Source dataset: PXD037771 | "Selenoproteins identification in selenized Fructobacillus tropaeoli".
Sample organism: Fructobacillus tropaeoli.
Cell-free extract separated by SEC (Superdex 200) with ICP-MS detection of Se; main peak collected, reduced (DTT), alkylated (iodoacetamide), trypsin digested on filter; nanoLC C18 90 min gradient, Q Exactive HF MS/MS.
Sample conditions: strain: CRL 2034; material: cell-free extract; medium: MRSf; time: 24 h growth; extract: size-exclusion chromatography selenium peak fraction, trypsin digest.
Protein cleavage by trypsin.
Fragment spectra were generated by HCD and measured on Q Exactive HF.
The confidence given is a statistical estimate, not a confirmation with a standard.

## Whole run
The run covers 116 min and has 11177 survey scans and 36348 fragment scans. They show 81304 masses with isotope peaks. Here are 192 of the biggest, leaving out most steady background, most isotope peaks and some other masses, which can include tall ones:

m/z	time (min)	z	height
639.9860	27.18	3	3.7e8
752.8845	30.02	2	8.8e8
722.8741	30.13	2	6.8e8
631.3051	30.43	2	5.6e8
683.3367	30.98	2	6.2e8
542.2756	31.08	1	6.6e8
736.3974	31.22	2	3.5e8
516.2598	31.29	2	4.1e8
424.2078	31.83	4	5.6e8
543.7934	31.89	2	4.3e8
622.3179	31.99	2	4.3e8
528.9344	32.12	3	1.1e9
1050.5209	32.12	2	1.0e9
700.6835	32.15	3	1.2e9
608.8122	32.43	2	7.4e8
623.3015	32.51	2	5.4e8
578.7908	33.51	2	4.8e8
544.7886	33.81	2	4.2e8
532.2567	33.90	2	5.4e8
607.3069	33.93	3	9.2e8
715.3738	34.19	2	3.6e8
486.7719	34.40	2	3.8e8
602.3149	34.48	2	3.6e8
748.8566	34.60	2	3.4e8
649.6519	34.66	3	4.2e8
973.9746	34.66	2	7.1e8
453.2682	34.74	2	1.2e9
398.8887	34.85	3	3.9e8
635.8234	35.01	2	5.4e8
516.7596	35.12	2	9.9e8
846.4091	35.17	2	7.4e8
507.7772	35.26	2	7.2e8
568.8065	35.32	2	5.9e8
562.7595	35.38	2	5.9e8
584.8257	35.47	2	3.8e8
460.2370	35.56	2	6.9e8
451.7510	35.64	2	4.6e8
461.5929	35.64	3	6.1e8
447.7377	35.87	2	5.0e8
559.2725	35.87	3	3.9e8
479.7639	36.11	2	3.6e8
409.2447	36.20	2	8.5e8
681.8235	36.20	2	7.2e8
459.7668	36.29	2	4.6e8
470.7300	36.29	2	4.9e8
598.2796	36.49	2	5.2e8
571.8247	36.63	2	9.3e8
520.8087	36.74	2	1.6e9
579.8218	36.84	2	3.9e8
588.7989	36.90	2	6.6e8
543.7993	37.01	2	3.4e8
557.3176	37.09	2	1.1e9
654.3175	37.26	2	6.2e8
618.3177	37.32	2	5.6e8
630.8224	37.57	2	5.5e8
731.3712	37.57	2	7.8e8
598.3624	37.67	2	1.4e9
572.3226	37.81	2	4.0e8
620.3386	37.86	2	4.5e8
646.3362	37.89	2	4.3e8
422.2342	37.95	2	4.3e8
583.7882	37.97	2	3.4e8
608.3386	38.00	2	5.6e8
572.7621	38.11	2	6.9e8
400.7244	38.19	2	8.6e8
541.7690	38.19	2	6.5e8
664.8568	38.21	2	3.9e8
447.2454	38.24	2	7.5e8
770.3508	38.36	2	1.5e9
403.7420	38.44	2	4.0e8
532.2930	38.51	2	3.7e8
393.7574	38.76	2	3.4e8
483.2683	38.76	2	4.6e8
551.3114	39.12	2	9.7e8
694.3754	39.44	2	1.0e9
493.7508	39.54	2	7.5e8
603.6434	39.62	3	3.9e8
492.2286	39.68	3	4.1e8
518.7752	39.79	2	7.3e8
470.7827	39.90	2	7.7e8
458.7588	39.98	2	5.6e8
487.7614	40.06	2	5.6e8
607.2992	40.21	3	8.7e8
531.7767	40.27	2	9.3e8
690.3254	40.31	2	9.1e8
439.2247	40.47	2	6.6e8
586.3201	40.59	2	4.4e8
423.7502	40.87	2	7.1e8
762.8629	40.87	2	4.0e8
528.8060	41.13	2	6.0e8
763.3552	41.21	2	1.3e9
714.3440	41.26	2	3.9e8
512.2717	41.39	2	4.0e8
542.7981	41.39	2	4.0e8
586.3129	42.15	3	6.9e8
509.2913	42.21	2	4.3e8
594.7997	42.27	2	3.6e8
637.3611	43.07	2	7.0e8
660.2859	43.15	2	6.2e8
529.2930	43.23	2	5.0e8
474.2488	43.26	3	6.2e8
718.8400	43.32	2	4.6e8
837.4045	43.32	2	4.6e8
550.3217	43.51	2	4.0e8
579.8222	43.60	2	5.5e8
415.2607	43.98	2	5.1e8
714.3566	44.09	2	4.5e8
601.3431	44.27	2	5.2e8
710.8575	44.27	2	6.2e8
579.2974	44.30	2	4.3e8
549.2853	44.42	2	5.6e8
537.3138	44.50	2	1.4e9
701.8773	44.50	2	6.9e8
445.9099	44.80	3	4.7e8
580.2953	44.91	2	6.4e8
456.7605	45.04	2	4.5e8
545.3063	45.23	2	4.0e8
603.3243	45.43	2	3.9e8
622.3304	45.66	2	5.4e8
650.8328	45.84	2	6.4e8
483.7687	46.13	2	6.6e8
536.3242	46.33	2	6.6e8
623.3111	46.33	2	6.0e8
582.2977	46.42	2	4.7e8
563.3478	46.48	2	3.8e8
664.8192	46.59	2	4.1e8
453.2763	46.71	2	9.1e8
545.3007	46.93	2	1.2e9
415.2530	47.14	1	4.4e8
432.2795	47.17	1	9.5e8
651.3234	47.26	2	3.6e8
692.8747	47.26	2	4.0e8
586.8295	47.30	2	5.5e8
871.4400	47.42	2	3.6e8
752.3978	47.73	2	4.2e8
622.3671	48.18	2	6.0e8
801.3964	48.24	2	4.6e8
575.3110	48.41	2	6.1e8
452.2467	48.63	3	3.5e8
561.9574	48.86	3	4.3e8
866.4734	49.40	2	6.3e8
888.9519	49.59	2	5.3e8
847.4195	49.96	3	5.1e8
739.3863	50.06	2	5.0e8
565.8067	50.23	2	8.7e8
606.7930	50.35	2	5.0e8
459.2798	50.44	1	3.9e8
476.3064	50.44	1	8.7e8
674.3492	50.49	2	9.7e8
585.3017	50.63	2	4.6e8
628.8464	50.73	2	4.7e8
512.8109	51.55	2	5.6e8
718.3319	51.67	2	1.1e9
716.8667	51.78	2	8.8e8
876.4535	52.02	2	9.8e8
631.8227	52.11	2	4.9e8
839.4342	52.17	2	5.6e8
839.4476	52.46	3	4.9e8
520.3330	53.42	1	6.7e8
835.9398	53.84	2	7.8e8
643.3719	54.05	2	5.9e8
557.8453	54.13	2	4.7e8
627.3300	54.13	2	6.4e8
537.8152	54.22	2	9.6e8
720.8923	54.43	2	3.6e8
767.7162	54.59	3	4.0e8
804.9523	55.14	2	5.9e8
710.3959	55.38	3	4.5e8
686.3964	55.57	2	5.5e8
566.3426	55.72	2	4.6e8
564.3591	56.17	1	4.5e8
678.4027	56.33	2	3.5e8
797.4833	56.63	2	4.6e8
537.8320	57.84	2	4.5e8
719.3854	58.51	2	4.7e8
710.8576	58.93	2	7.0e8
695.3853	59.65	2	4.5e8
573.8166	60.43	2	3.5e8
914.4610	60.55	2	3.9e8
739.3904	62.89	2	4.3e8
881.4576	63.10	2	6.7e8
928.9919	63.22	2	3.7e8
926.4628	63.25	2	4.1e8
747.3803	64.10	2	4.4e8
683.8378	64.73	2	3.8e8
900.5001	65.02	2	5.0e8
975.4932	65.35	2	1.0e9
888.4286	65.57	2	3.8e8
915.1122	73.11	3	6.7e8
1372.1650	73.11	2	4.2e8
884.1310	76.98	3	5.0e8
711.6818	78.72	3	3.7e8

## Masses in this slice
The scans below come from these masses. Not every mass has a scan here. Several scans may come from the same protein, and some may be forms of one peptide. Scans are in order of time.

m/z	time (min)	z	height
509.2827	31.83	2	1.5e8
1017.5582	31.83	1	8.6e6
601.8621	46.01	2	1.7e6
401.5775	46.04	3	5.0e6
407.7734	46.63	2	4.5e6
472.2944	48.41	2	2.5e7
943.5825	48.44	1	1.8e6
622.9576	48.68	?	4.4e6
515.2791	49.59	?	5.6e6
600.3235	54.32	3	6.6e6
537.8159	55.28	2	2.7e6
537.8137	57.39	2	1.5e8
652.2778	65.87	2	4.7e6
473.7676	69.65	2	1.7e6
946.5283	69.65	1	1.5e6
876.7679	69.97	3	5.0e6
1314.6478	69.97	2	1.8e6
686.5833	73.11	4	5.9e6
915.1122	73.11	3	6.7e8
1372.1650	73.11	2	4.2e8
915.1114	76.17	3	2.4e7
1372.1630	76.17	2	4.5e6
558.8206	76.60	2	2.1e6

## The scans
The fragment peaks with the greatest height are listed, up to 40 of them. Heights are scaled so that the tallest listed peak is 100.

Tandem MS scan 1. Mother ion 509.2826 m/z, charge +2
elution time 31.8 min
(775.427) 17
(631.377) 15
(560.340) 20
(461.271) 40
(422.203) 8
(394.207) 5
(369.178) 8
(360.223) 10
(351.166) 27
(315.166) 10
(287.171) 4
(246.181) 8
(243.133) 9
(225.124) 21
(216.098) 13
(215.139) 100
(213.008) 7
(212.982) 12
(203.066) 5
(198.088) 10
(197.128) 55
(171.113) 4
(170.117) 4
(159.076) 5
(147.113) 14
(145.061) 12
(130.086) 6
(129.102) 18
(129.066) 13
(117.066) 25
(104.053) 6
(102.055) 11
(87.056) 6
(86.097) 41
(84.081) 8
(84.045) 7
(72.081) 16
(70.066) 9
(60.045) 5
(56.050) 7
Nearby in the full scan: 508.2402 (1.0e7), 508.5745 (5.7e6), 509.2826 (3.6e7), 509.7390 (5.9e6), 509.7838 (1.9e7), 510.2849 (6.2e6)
What each peak is: 147.11 [y1], 246.18 [y2], 360.22 [y3], 461.27 [y4], 560.34 [y5], 631.38 [y6], 775.43 [y8], 243.13 [b2], 129.10 [y1-H2O], 130.09 [y1-NH3], 225.12 [b2-H2O], 369.18 [b4-H2O], 102.06 [a1], 215.14 [a2], 117.07 [internal GS-CO], 145.06 [internal GS], 159.08 [internal SA], 171.11 [internal IG], 198.09 [internal TN-H2O], 216.10 [internal TN], 315.17 [internal VTN], 60.05 [imm(S)], 72.08 [imm(V)], 84.05 [imm(E-H2O)], 84.08 [imm(K-NH3)], 86.10 [imm(L/I)], 87.06 [imm(N)]
Leading candidate: EIGSAVTNVK - 99%
Source protein: Threonine dehydrogenase or Mannitol dehydrogenase (Mdh) (FTRO_0013510, A0A3F3GZ18)

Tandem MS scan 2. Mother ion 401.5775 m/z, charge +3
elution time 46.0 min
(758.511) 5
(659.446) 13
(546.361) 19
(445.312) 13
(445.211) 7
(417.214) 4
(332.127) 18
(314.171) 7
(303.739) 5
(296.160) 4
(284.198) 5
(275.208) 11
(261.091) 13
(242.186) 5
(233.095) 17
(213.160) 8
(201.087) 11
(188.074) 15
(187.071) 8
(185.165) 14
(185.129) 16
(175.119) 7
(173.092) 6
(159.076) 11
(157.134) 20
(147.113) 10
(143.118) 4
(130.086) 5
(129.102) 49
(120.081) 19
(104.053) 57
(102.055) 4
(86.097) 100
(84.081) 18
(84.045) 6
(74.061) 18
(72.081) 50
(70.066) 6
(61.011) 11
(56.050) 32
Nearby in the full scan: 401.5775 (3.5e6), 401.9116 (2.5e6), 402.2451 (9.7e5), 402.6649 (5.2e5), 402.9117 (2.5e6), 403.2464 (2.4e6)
What each peak is: 147.11 [y1], 74.06 [y1++], 275.21 [y2], 445.31 [y4], 546.36 [y5], 659.45 [y6], 758.51 [y7], 261.09 [b2], 332.13 [b3], 445.21 [b4], 129.10 [y1-H2O], 130.09 [y1-NH3], 233.10 [a2], 417.21 [a4], 157.13 [internal AL-CO], 159.08 [internal TG], 173.09 [internal EA-CO], 185.13 [internal AL], 185.17 [internal LV-CO], 201.09 [internal EA], 213.16 [internal LV], 242.19 [internal LK], 284.20 [internal ALV], 296.16 [internal EAL-H2O], 314.17 [internal EAL], 72.08 [imm(V)], 84.05 [imm(E-H2O)], 84.08 [imm(K-NH3)], 86.10 [imm(L/I)], 102.06 [imm(E)], 104.05 [imm(M)]
Leading candidate: MEALVLTGLKK - 99%
Source protein: Threonine dehydrogenase or Mannitol dehydrogenase (Mdh) (FTRO_0013510, A0A3F3GZ18)

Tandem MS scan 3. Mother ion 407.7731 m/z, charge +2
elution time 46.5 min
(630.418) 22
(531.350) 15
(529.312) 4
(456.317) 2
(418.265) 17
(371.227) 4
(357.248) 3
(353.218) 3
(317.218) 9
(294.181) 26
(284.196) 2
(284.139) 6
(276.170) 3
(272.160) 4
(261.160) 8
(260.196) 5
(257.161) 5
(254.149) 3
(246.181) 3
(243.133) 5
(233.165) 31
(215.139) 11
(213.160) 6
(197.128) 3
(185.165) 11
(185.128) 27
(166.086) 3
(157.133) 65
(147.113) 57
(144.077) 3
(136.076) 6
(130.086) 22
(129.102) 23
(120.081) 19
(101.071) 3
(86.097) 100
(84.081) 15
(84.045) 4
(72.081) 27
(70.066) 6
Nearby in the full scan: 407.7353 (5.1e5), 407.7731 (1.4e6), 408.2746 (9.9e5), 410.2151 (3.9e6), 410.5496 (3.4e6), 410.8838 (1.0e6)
What each peak is: 147.11 [y1], 260.20 [y2], 317.22 [y3], 418.27 [y4], 531.35 [y5], 630.42 [y6], 185.13 [b2], 284.20 [b3], 129.10 [y1-H2O], 130.09 [y1-NH3], 157.13 [a2], 185.17 [internal LV-CO], 197.13 [internal LT-H2O], 213.16 [internal LV], 215.14 [internal LT], 254.15 [internal LTG-H2O], 272.16 [internal LTG], 371.23 [internal VLTG], 72.08 [imm(V)], 84.08 [imm(K-NH3)], 86.10 [imm(L/I)]
Leading candidate: ALVLTGLK - 99%
Source protein: Threonine dehydrogenase or Mannitol dehydrogenase (Mdh) (FTRO_0013510, A0A3F3GZ18)

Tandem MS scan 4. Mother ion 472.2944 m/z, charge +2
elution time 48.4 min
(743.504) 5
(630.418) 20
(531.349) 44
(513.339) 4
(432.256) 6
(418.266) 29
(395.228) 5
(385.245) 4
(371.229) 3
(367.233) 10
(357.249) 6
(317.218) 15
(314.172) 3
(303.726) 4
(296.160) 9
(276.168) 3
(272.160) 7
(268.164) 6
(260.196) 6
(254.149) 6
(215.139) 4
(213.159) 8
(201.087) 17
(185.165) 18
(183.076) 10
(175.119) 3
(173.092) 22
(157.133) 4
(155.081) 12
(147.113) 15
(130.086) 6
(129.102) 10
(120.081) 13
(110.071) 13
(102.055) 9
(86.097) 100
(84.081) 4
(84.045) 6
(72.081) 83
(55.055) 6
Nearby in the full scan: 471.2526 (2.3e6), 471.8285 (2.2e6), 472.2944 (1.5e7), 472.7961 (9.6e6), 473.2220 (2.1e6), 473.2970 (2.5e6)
Against scan 3, the neutral mass is about 129.04 Da heavier. The peaks in common include scan 3's y1, y2, y3, y4, y5 and y6. Moved by the same mass: that scan's b2 to 314.17 (b3 here).
What each peak is: 147.11 [y1], 260.20 [y2], 317.22 [y3], 418.27 [y4], 531.35 [y5], 630.42 [y6], 743.50 [y7], 201.09 [b2], 314.17 [b3], 129.10 [y1-H2O], 130.09 [y1-NH3], 513.34 [y5-H2O], 183.08 [b2-H2O], 296.16 [b3-H2O], 395.23 [b4-H2O], 102.06 [a1], 173.09 [a2], 185.17 [internal LV-CO], 213.16 [internal LV], 215.14 [internal LT], 254.15 [internal LTG-H2O], 272.16 [internal LTG], 371.23 [internal VLTG], 385.25 [internal LTGL], 72.08 [imm(V)], 84.05 [imm(E-H2O)], 84.08 [imm(K-NH3)], 86.10 [imm(L/I)]
Leading candidate: EALVLTGLK - 99%
Source protein: Threonine dehydrogenase or Mannitol dehydrogenase (Mdh) (FTRO_0013510, A0A3F3GZ18)

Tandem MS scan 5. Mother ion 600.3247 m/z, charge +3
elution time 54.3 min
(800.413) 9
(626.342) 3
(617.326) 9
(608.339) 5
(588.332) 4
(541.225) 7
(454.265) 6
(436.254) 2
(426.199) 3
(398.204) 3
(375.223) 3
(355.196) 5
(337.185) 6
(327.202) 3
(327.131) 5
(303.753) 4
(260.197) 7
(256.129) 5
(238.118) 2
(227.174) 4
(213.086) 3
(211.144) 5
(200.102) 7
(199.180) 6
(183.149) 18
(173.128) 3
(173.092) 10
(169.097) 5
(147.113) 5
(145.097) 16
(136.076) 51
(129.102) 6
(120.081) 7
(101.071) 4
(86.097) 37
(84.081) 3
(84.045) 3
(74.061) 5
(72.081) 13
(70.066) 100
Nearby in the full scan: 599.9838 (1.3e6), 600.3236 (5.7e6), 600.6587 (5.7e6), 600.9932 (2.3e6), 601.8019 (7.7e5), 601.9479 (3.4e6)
What each peak is: 147.11 [y1], 74.06 [y1++], 260.20 [y2], 375.22 [y3], 588.33 [y5], 800.41 [y7], 173.09 [b2], 129.10 [y1-H2O], 608.34 [b7-H2O], 145.10 [a2], 169.10 [internal AP], 183.15 [internal PI-CO], 211.14 [internal PI], 213.09 [internal PD], 238.12 [internal PAS-H2O], 256.13 [internal PAS], 327.13 [internal PDN], 355.20 [internal PASV], 426.20 [internal PDNV], 454.27 [internal PASVV], 541.23 [internal PDNVD], 617.33 [internal PASVVY], 70.07 [imm(P)], 72.08 [imm(V)], 84.08 [imm(K-NH3)], 86.10 [imm(L/I)], 136.08 [imm(Y)]
Leading candidate: TAPASVVYPIPDNVDLK - 80%
Source protein: Threonine dehydrogenase or Mannitol dehydrogenase (Mdh) (FTRO_0013510, A0A3F3GZ18), if the peptide is right

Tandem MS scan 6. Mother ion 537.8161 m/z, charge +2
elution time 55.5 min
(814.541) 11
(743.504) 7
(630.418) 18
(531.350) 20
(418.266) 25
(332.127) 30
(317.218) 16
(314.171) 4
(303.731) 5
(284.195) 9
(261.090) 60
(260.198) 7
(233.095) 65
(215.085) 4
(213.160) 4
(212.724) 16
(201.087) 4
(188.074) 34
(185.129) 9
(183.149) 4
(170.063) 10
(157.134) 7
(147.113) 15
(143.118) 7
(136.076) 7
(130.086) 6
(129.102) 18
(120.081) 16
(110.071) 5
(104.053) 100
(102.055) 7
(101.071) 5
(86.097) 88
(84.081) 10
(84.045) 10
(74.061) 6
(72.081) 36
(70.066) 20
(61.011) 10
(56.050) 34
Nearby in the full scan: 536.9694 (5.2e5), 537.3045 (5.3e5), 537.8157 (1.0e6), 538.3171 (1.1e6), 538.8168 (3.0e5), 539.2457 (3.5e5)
Compared with scan 2, this peptide measures about 128.09 Da lighter. Recurring here: that scan's b2, b3 and y1. Moved by the same mass: that scan's y4 to 317.22 (y3 here), y5 to 418.27 (y4 here), y6 to 531.35 (y5 here), y7 to 630.42 (y6 here).
What each peak is: 147.11 [y1], 260.20 [y2], 317.22 [y3], 418.27 [y4], 531.35 [y5], 630.42 [y6], 743.50 [y7], 814.54 [y8], 261.09 [b2], 332.13 [b3], 129.10 [y1-H2O], 130.09 [y1-NH3], 233.10 [a2], 157.13 [internal AL-CO], 185.13 [internal AL], 201.09 [internal EA], 213.16 [internal LV], 284.20 [internal ALV], 314.17 [internal EAL], 72.08 [imm(V)], 74.06 [imm(T)], 84.05 [imm(E-H2O)], 84.08 [imm(K-NH3)], 86.10 [imm(L/I)], 102.06 [imm(E)], 104.05 [imm(M)]
Leading candidate: MEALVLTGLK - 99%
Source protein: Threonine dehydrogenase or Mannitol dehydrogenase (Mdh) (FTRO_0013510, A0A3F3GZ18)

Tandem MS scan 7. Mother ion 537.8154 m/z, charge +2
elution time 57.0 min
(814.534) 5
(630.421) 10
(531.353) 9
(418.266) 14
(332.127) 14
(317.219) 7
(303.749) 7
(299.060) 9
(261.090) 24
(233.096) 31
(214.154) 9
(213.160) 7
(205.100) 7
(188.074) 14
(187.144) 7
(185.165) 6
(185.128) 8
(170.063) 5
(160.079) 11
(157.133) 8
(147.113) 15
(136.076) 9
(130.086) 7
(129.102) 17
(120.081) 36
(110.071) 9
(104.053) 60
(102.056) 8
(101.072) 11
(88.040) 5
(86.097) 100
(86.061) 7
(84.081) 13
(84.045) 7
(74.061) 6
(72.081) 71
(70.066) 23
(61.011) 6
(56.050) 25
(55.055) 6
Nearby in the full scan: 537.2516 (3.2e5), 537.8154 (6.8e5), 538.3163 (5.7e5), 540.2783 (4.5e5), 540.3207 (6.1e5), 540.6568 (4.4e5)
Same precursor as scan 6. Recurring here: that scan's b2, b3, y1, y3, y4, y5, y6 and y8.
What each peak is: 147.11 [y1], 317.22 [y3], 418.27 [y4], 531.35 [y5], 630.42 [y6], 814.53 [y8], 261.09 [b2], 332.13 [b3], 129.10 [y1-H2O], 130.09 [y1-NH3], 233.10 [a2], 157.13 [internal AL-CO], 185.13 [internal AL], 185.17 [internal LV-CO], 213.16 [internal LV], 72.08 [imm(V)], 74.06 [imm(T)], 84.05 [imm(E-H2O)], 84.08 [imm(K-NH3)], 86.10 [imm(L/I)], 102.06 [imm(E)], 104.05 [imm(M)]
Leading candidate: MEALVLTGLK - 99%
Source protein: Threonine dehydrogenase or Mannitol dehydrogenase (Mdh) (FTRO_0013510, A0A3F3GZ18)

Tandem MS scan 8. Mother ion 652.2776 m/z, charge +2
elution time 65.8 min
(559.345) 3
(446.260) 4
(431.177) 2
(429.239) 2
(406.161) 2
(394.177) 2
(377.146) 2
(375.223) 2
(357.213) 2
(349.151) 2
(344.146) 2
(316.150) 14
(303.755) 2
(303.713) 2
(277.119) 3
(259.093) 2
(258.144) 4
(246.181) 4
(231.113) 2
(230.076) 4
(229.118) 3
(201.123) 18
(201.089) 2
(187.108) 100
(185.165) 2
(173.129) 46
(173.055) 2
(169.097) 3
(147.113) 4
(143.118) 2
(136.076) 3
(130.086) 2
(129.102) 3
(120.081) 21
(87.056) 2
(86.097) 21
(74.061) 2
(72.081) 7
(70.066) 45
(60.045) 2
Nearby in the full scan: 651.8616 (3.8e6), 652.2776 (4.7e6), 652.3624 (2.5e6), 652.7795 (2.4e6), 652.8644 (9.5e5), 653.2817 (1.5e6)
What each peak is: 187.11 [y2], 258.14 [y3], 173.06 [b2], 230.08 [b3], 377.15 [b4], 169.10 [y2-H2O], 349.15 [a4], 259.09 [internal EE], 277.12 [internal FE], 406.16 [internal FEE], 70.07 [imm(P)], 74.06 [imm(T)], 120.08 [imm(F)], 136.08 [imm(Y)]
Leading candidate: DGGFEEYFTAPA - 55%
Source protein: Threonine dehydrogenase or Mannitol dehydrogenase (Mdh) (FTRO_0013510, A0A3F3GZ18), if the peptide is right

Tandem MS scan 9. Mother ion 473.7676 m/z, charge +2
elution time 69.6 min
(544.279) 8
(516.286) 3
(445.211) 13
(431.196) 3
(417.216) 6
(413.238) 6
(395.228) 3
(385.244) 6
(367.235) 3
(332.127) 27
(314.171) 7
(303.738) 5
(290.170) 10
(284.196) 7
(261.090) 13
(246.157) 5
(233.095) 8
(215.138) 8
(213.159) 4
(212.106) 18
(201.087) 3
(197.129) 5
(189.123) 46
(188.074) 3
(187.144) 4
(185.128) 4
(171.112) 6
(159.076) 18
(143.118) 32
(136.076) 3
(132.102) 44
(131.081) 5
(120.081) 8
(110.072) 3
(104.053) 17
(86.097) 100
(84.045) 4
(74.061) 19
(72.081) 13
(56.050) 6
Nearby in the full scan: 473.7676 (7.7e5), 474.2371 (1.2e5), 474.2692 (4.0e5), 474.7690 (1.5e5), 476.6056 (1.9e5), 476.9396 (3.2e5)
Against scan 7, this peptide measures about 128.10 Da lighter. Recurring here: that scan's b2 and b3. Moved by the same mass: scan 7's y3 to 189.12 (y2 here), y4 to 290.17 (y3 here).
What each peak is: 132.10 [y1], 189.12 [y2], 290.17 [y3], 261.09 [b2], 332.13 [b3], 445.21 [b4], 544.28 [b5], 171.11 [y2-H2O], 385.24 [y4-H2O], 233.10 [a2], 417.22 [a4], 516.29 [a5], 131.08 [internal TG-CO], 159.08 [internal TG], 185.13 [internal AL], 187.14 [internal LT-CO], 197.13 [internal LT-H2O], 201.09 [internal EA], 213.16 [internal LV], 215.14 [internal LT], 284.20 [internal ALV], 314.17 [internal EAL], 413.24 [internal EALV], 72.08 [imm(V)], 74.06 [imm(T)], 84.05 [imm(E-H2O)], 86.10 [imm(L/I)], 104.05 [imm(M)]
Leading candidate: MEALVLTGL - 99%
Source protein: Threonine dehydrogenase or Mannitol dehydrogenase (Mdh) (FTRO_0013510, A0A3F3GZ18)

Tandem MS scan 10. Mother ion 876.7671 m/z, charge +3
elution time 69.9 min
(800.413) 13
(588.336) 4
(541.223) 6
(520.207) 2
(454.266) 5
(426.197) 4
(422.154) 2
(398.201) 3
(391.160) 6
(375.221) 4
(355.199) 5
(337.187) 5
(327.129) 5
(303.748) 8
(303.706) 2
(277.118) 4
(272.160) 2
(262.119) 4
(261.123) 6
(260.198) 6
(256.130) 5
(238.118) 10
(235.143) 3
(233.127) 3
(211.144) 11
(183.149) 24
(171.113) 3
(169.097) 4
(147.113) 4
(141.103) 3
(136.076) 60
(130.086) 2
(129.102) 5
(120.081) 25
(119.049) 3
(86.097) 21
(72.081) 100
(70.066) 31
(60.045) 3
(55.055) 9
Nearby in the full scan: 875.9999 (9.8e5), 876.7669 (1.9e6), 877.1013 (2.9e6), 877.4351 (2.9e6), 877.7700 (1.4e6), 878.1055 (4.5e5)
What each peak is: 147.11 [y1], 260.20 [y2], 375.22 [y3], 588.34 [y5], 800.41 [y7], 262.12 [b3], 391.16 [b4], 520.21 [b5], 129.10 [y1-H2O], 130.09 [y1-NH3], 141.10 [internal AP-CO], 169.10 [internal AP], 183.15 [internal PI-CO], 211.14 [internal PI], 233.13 [internal YP-CO], 238.12 [internal PAS-H2O], 256.13 [internal PAS], 261.12 [internal YP], 277.12 [internal FE], 327.13 [internal PDN], 355.20 [internal PASV], 422.15 [internal EEY], 426.20 [internal PDNV], 454.27 [internal PASVV], 541.22 [internal PDNVD], 60.05 [imm(S)], 70.07 [imm(P)], 72.08 [imm(V)], 86.10 [imm(L/I)], 120.08 [imm(F)], 136.08 [imm(Y)]
Leading candidate: GGFEEYFTAPASVVYPIPDNVDLK - 90%
Source protein: Threonine dehydrogenase or Mannitol dehydrogenase (Mdh) (FTRO_0013510, A0A3F3GZ18)

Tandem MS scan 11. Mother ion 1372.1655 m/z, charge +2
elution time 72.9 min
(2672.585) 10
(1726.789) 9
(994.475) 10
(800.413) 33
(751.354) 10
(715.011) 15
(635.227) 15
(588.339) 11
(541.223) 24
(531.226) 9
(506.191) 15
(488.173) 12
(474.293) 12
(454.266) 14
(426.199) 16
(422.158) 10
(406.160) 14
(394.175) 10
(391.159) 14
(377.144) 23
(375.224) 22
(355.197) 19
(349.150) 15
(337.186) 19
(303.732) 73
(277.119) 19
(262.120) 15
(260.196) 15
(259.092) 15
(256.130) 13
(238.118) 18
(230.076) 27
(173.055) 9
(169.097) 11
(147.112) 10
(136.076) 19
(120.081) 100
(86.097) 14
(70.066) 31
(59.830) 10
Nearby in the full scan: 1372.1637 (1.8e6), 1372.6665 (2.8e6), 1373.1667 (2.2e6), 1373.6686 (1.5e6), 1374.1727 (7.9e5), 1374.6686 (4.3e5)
Compared with scan 10, the neutral mass is about 115.04 Da heavier. The peaks in common include that scan's y1, y2, y3, y5 and y7. Moved by the same mass: that scan's b4 to 506.19 (b5 here).
What each peak is: 147.11 [y1], 260.20 [y2], 375.22 [y3], 474.29 [y4], 588.34 [y5], 800.41 [y7], 173.06 [b2], 230.08 [b3], 377.14 [b4], 506.19 [b5], 635.23 [b6], 488.17 [b5-H2O], 349.15 [a4], 169.10 [internal AP], 238.12 [internal PAS-H2O], 256.13 [internal PAS], 259.09 [internal EE], 262.12 [internal GGF], 277.12 [internal FE], 355.20 [internal PASV], 391.16 [internal GGFE], 406.16 [internal FEE], 422.16 [internal EEY], 426.20 [internal PDNV], 454.27 [internal PASVV], 541.22 [internal PDNVD], 70.07 [imm(P)], 86.10 [imm(L/I)], 120.08 [imm(F)], 136.08 [imm(Y)]
Leading candidate: DGGFEEYFTAPASVVYPIPDNVDLK - 90%
Source protein: Threonine dehydrogenase or Mannitol dehydrogenase (Mdh) (FTRO_0013510, A0A3F3GZ18)

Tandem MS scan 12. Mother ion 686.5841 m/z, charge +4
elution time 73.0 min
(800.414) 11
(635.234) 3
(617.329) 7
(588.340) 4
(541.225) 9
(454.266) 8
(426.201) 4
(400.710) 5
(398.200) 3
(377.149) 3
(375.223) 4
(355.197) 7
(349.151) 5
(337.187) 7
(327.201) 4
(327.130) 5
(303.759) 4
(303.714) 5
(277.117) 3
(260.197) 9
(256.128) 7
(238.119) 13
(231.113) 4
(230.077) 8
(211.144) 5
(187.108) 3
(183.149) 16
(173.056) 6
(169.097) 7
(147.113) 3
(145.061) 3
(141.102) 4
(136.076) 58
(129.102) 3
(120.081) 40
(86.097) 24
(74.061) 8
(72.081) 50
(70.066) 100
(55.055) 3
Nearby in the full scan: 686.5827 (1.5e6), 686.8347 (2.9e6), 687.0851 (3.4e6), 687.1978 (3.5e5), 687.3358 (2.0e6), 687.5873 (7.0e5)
The same neutral mass as scan 11, at another charge and at about the same time. Shared peaks include that scan's b3, b4, b6, y1, y2, y3, y5 and y7.
What each peak is: 147.11 [y1], 74.06 [y1++], 260.20 [y2], 375.22 [y3], 588.34 [y5], 800.41 [y7], 400.71 [y7++], 173.06 [b2], 230.08 [b3], 377.15 [b4], 635.23 [b6], 129.10 [y1-H2O], 145.06 [a2], 349.15 [a4], 141.10 [internal AP-CO], 169.10 [internal AP], 183.15 [internal PI-CO], 187.11 [internal SV], 211.14 [internal PI], 238.12 [internal PAS-H2O], 256.13 [internal PAS], 277.12 [internal FE], 327.13 [internal PDN], 355.20 [internal PASV], 426.20 [internal PDNV], 454.27 [internal PASVV], 541.23 [internal PDNVD], 617.33 [internal PASVVY], 70.07 [imm(P)], 72.08 [imm(V)], 86.10 [imm(L/I)], 120.08 [imm(F)], 136.08 [imm(Y)]
Leading candidate: DGGFEEYFTAPASVVYPIPDNVDLK - 90%
Source protein: Threonine dehydrogenase or Mannitol dehydrogenase (Mdh) (FTRO_0013510, A0A3F3GZ18)

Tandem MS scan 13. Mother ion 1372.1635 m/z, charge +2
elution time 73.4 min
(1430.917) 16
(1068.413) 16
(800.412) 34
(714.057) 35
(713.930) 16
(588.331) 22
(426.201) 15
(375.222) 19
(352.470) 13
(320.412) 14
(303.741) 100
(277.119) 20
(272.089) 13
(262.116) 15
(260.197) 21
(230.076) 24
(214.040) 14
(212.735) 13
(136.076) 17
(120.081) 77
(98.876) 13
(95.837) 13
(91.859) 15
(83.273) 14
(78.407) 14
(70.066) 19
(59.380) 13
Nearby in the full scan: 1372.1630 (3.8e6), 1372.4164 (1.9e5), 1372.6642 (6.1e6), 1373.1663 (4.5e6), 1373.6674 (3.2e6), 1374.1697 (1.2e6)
Same precursor as scan 11 and at about the same time. Recurring here: scan 11's b3, y2, y3, y5 and y7.
What each peak is: 260.20 [y2], 375.22 [y3], 588.33 [y5], 800.41 [y7], 230.08 [b3], 262.12 [internal GGF], 70.07 [imm(P)], 120.08 [imm(F)], 136.08 [imm(Y)]
Leading candidate: DGGFEEYFTAPASVVYPIPDNVDLK - 60%
Source protein: Threonine dehydrogenase or Mannitol dehydrogenase (Mdh) (FTRO_0013510, A0A3F3GZ18), if the peptide is right

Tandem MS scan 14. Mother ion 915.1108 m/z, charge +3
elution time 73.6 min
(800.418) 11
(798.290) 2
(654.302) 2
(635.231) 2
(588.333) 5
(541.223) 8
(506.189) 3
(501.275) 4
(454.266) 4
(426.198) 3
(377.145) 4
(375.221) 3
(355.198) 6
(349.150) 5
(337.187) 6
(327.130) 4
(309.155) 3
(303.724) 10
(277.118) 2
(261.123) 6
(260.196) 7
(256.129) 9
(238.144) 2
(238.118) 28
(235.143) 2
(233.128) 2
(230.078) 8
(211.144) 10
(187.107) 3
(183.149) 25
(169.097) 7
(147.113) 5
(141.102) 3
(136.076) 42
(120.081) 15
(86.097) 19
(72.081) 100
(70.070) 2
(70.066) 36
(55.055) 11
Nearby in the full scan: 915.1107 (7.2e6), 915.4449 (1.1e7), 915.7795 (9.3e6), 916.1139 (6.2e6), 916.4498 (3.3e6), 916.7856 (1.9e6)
The same neutral mass as scan 12, in a different charge state. Recurring here: scan 12's b3, b4, b6, y1, y2, y3, y5 and y7.
What each peak is: 147.11 [y1], 260.20 [y2], 375.22 [y3], 588.33 [y5], 800.42 [y7], 230.08 [b3], 377.15 [b4], 506.19 [b5], 635.23 [b6], 798.29 [b7], 349.15 [a4], 141.10 [internal AP-CO], 169.10 [internal AP], 183.15 [internal PI-CO], 187.11 [internal SV], 211.14 [internal PI], 233.13 [internal YP-CO], 238.12 [internal PAS-H2O], 256.13 [internal PAS], 261.12 [internal YP], 277.12 [internal FE], 327.13 [internal PDN], 355.20 [internal PASV], 426.20 [internal PDNV], 454.27 [internal PASVV], 541.22 [internal PDNVD], 70.07 [imm(P)], 72.08 [imm(V)], 86.10 [imm(L/I)], 120.08 [imm(F)], 136.08 [imm(Y)]
Leading candidate: DGGFEEYFTAPASVVYPIPDNVDLK - 90%
Source protein: Threonine dehydrogenase or Mannitol dehydrogenase (Mdh) (FTRO_0013510, A0A3F3GZ18)

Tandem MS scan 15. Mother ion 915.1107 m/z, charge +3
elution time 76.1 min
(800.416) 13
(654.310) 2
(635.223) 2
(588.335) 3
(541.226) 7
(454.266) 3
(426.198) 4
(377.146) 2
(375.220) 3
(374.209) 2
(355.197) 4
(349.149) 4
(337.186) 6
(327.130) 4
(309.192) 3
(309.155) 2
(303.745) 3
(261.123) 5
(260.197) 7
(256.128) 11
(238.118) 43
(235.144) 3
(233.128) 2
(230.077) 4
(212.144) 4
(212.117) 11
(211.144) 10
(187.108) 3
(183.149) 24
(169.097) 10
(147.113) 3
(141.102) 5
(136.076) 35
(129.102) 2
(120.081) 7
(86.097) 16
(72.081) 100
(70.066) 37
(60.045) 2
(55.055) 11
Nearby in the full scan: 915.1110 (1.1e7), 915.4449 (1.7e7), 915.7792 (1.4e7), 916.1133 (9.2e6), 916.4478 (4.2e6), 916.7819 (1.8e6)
The same precursor as scan 14, but 3 min later. Shared peaks include scan 14's b3, b4, y1, y2, y3, y5 and y7.
What each peak is: 147.11 [y1], 260.20 [y2], 375.22 [y3], 588.34 [y5], 800.42 [y7], 230.08 [b3], 377.15 [b4], 129.10 [y1-H2O], 349.15 [a4], 141.10 [internal AP-CO], 169.10 [internal AP], 183.15 [internal PI-CO], 187.11 [internal SV], 211.14 [internal PI], 233.13 [internal YP-CO], 238.12 [internal PAS-H2O], 256.13 [internal PAS], 261.12 [internal YP], 327.13 [internal PDN], 355.20 [internal PASV], 374.21 [internal YPI], 426.20 [internal PDNV], 454.27 [internal PASVV], 541.23 [internal EYFT], 654.31 [internal PDNVDL], 60.05 [imm(S)], 70.07 [imm(P)], 72.08 [imm(V)], 86.10 [imm(L/I)], 120.08 [imm(F)], 136.08 [imm(Y)]
Leading candidate: DGGFEEYFTAPASVVYPIPDNVDLK - 90%
Source protein: Threonine dehydrogenase or Mannitol dehydrogenase (Mdh) (FTRO_0013510, A0A3F3GZ18)

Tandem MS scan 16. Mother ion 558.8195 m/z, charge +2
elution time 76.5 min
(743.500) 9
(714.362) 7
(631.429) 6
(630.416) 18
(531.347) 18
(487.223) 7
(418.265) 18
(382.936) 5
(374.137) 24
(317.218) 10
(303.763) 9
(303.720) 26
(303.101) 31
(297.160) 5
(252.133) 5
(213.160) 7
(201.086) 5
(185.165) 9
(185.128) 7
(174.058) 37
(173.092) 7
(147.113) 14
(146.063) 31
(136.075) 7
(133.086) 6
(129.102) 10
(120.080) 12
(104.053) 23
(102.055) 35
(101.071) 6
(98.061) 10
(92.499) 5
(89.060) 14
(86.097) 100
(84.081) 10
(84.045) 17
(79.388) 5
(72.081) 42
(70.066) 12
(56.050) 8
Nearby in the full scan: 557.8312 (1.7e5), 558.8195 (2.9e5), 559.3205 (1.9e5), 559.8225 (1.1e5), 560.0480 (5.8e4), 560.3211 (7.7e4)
Compared with scan 6, the neutral mass is about 42.01 Da heavier. Recurring here: that scan's y1, y3, y4, y5, y6 and y7. Moved by the same mass: that scan's b2 to 303.10, b3 to 374.14.
What each peak is: 147.11 [y1], 317.22 [y3], 418.27 [y4], 531.35 [y5], 630.42 [y6], 743.50 [y7], 174.06 [b1], 303.10 [b2], 374.14 [b3], 487.22 [b4], 129.10 [y1-H2O], 146.06 [a1], 173.09 [internal EA-CO], 185.13 [internal AL], 185.17 [internal LV-CO], 201.09 [internal EA], 213.16 [internal LV], 72.08 [imm(V)], 84.05 [imm(E-H2O)], 84.08 [imm(K-NH3)], 86.10 [imm(L/I)], 102.06 [imm(E)], 104.05 [imm(M)]
Leading candidate: (ac)-MEALVLTGLK - 99%
Source protein: Threonine dehydrogenase or Mannitol dehydrogenase (Mdh) (FTRO_0013510, A0A3F3GZ18)

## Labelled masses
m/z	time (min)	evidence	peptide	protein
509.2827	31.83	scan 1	EIGSAVTNVK	Threonine dehydrogenase or Mannitol dehydrogenase (Mdh) (A0A3F3GZ18)
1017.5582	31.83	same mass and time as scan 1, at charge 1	EIGSAVTNVK	Threonine dehydrogenase or Mannitol dehydrogenase (Mdh) (A0A3F3GZ18)
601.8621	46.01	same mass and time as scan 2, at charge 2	MEALVLTGLKK	Threonine dehydrogenase or Mannitol dehydrogenase (Mdh) (A0A3F3GZ18)
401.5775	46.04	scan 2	MEALVLTGLKK	Threonine dehydrogenase or Mannitol dehydrogenase (Mdh) (A0A3F3GZ18)
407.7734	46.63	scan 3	ALVLTGLK	Threonine dehydrogenase or Mannitol dehydrogenase (Mdh) (A0A3F3GZ18)
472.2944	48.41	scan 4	EALVLTGLK	Threonine dehydrogenase or Mannitol dehydrogenase (Mdh) (A0A3F3GZ18)
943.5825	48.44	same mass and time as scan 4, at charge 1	EALVLTGLK	Threonine dehydrogenase or Mannitol dehydrogenase (Mdh) (A0A3F3GZ18)
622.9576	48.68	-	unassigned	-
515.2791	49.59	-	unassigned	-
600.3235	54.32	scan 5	TAPASVVYPIPDNVDLK (uncertain)	Threonine dehydrogenase or Mannitol dehydrogenase (Mdh) (A0A3F3GZ18), if the peptide is right
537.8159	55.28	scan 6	MEALVLTGLK	Threonine dehydrogenase or Mannitol dehydrogenase (Mdh) (A0A3F3GZ18)
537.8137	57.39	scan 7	MEALVLTGLK	Threonine dehydrogenase or Mannitol dehydrogenase (Mdh) (A0A3F3GZ18)
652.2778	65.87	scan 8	DGGFEEYFTAPA (uncertain)	Threonine dehydrogenase or Mannitol dehydrogenase (Mdh) (A0A3F3GZ18), if the peptide is right
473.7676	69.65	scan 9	MEALVLTGL	Threonine dehydrogenase or Mannitol dehydrogenase (Mdh) (A0A3F3GZ18)
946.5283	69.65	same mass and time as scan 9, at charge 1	MEALVLTGL	Threonine dehydrogenase or Mannitol dehydrogenase (Mdh) (A0A3F3GZ18)
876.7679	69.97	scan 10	GGFEEYFTAPASVVYPIPDNVDLK	Threonine dehydrogenase or Mannitol dehydrogenase (Mdh) (A0A3F3GZ18)
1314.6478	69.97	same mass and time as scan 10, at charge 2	GGFEEYFTAPASVVYPIPDNVDLK	Threonine dehydrogenase or Mannitol dehydrogenase (Mdh) (A0A3F3GZ18)
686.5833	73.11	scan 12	DGGFEEYFTAPASVVYPIPDNVDLK	Threonine dehydrogenase or Mannitol dehydrogenase (Mdh) (A0A3F3GZ18)
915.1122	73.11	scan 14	DGGFEEYFTAPASVVYPIPDNVDLK	Threonine dehydrogenase or Mannitol dehydrogenase (Mdh) (A0A3F3GZ18)
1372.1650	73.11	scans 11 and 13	DGGFEEYFTAPASVVYPIPDNVDLK	Threonine dehydrogenase or Mannitol dehydrogenase (Mdh) (A0A3F3GZ18)
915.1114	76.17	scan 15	DGGFEEYFTAPASVVYPIPDNVDLK	Threonine dehydrogenase or Mannitol dehydrogenase (Mdh) (A0A3F3GZ18)
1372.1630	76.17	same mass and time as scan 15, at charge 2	DGGFEEYFTAPASVVYPIPDNVDLK	Threonine dehydrogenase or Mannitol dehydrogenase (Mdh) (A0A3F3GZ18)
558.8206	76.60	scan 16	(ac)-MEALVLTGLK	Threonine dehydrogenase or Mannitol dehydrogenase (Mdh) (A0A3F3GZ18)

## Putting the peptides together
- Scans 1, 2, 3, 4, 6, 7, 9, 10, 11, 12, 14, 15 and 16: 8 peptides of Threonine dehydrogenase or Mannitol dehydrogenase (Mdh) (FTRO_0013510, A0A3F3GZ18). These scans cover residues 1-11, 69-78 and 116-140 of its 338 residues. Scans 5, 8 and 13 may belong here too.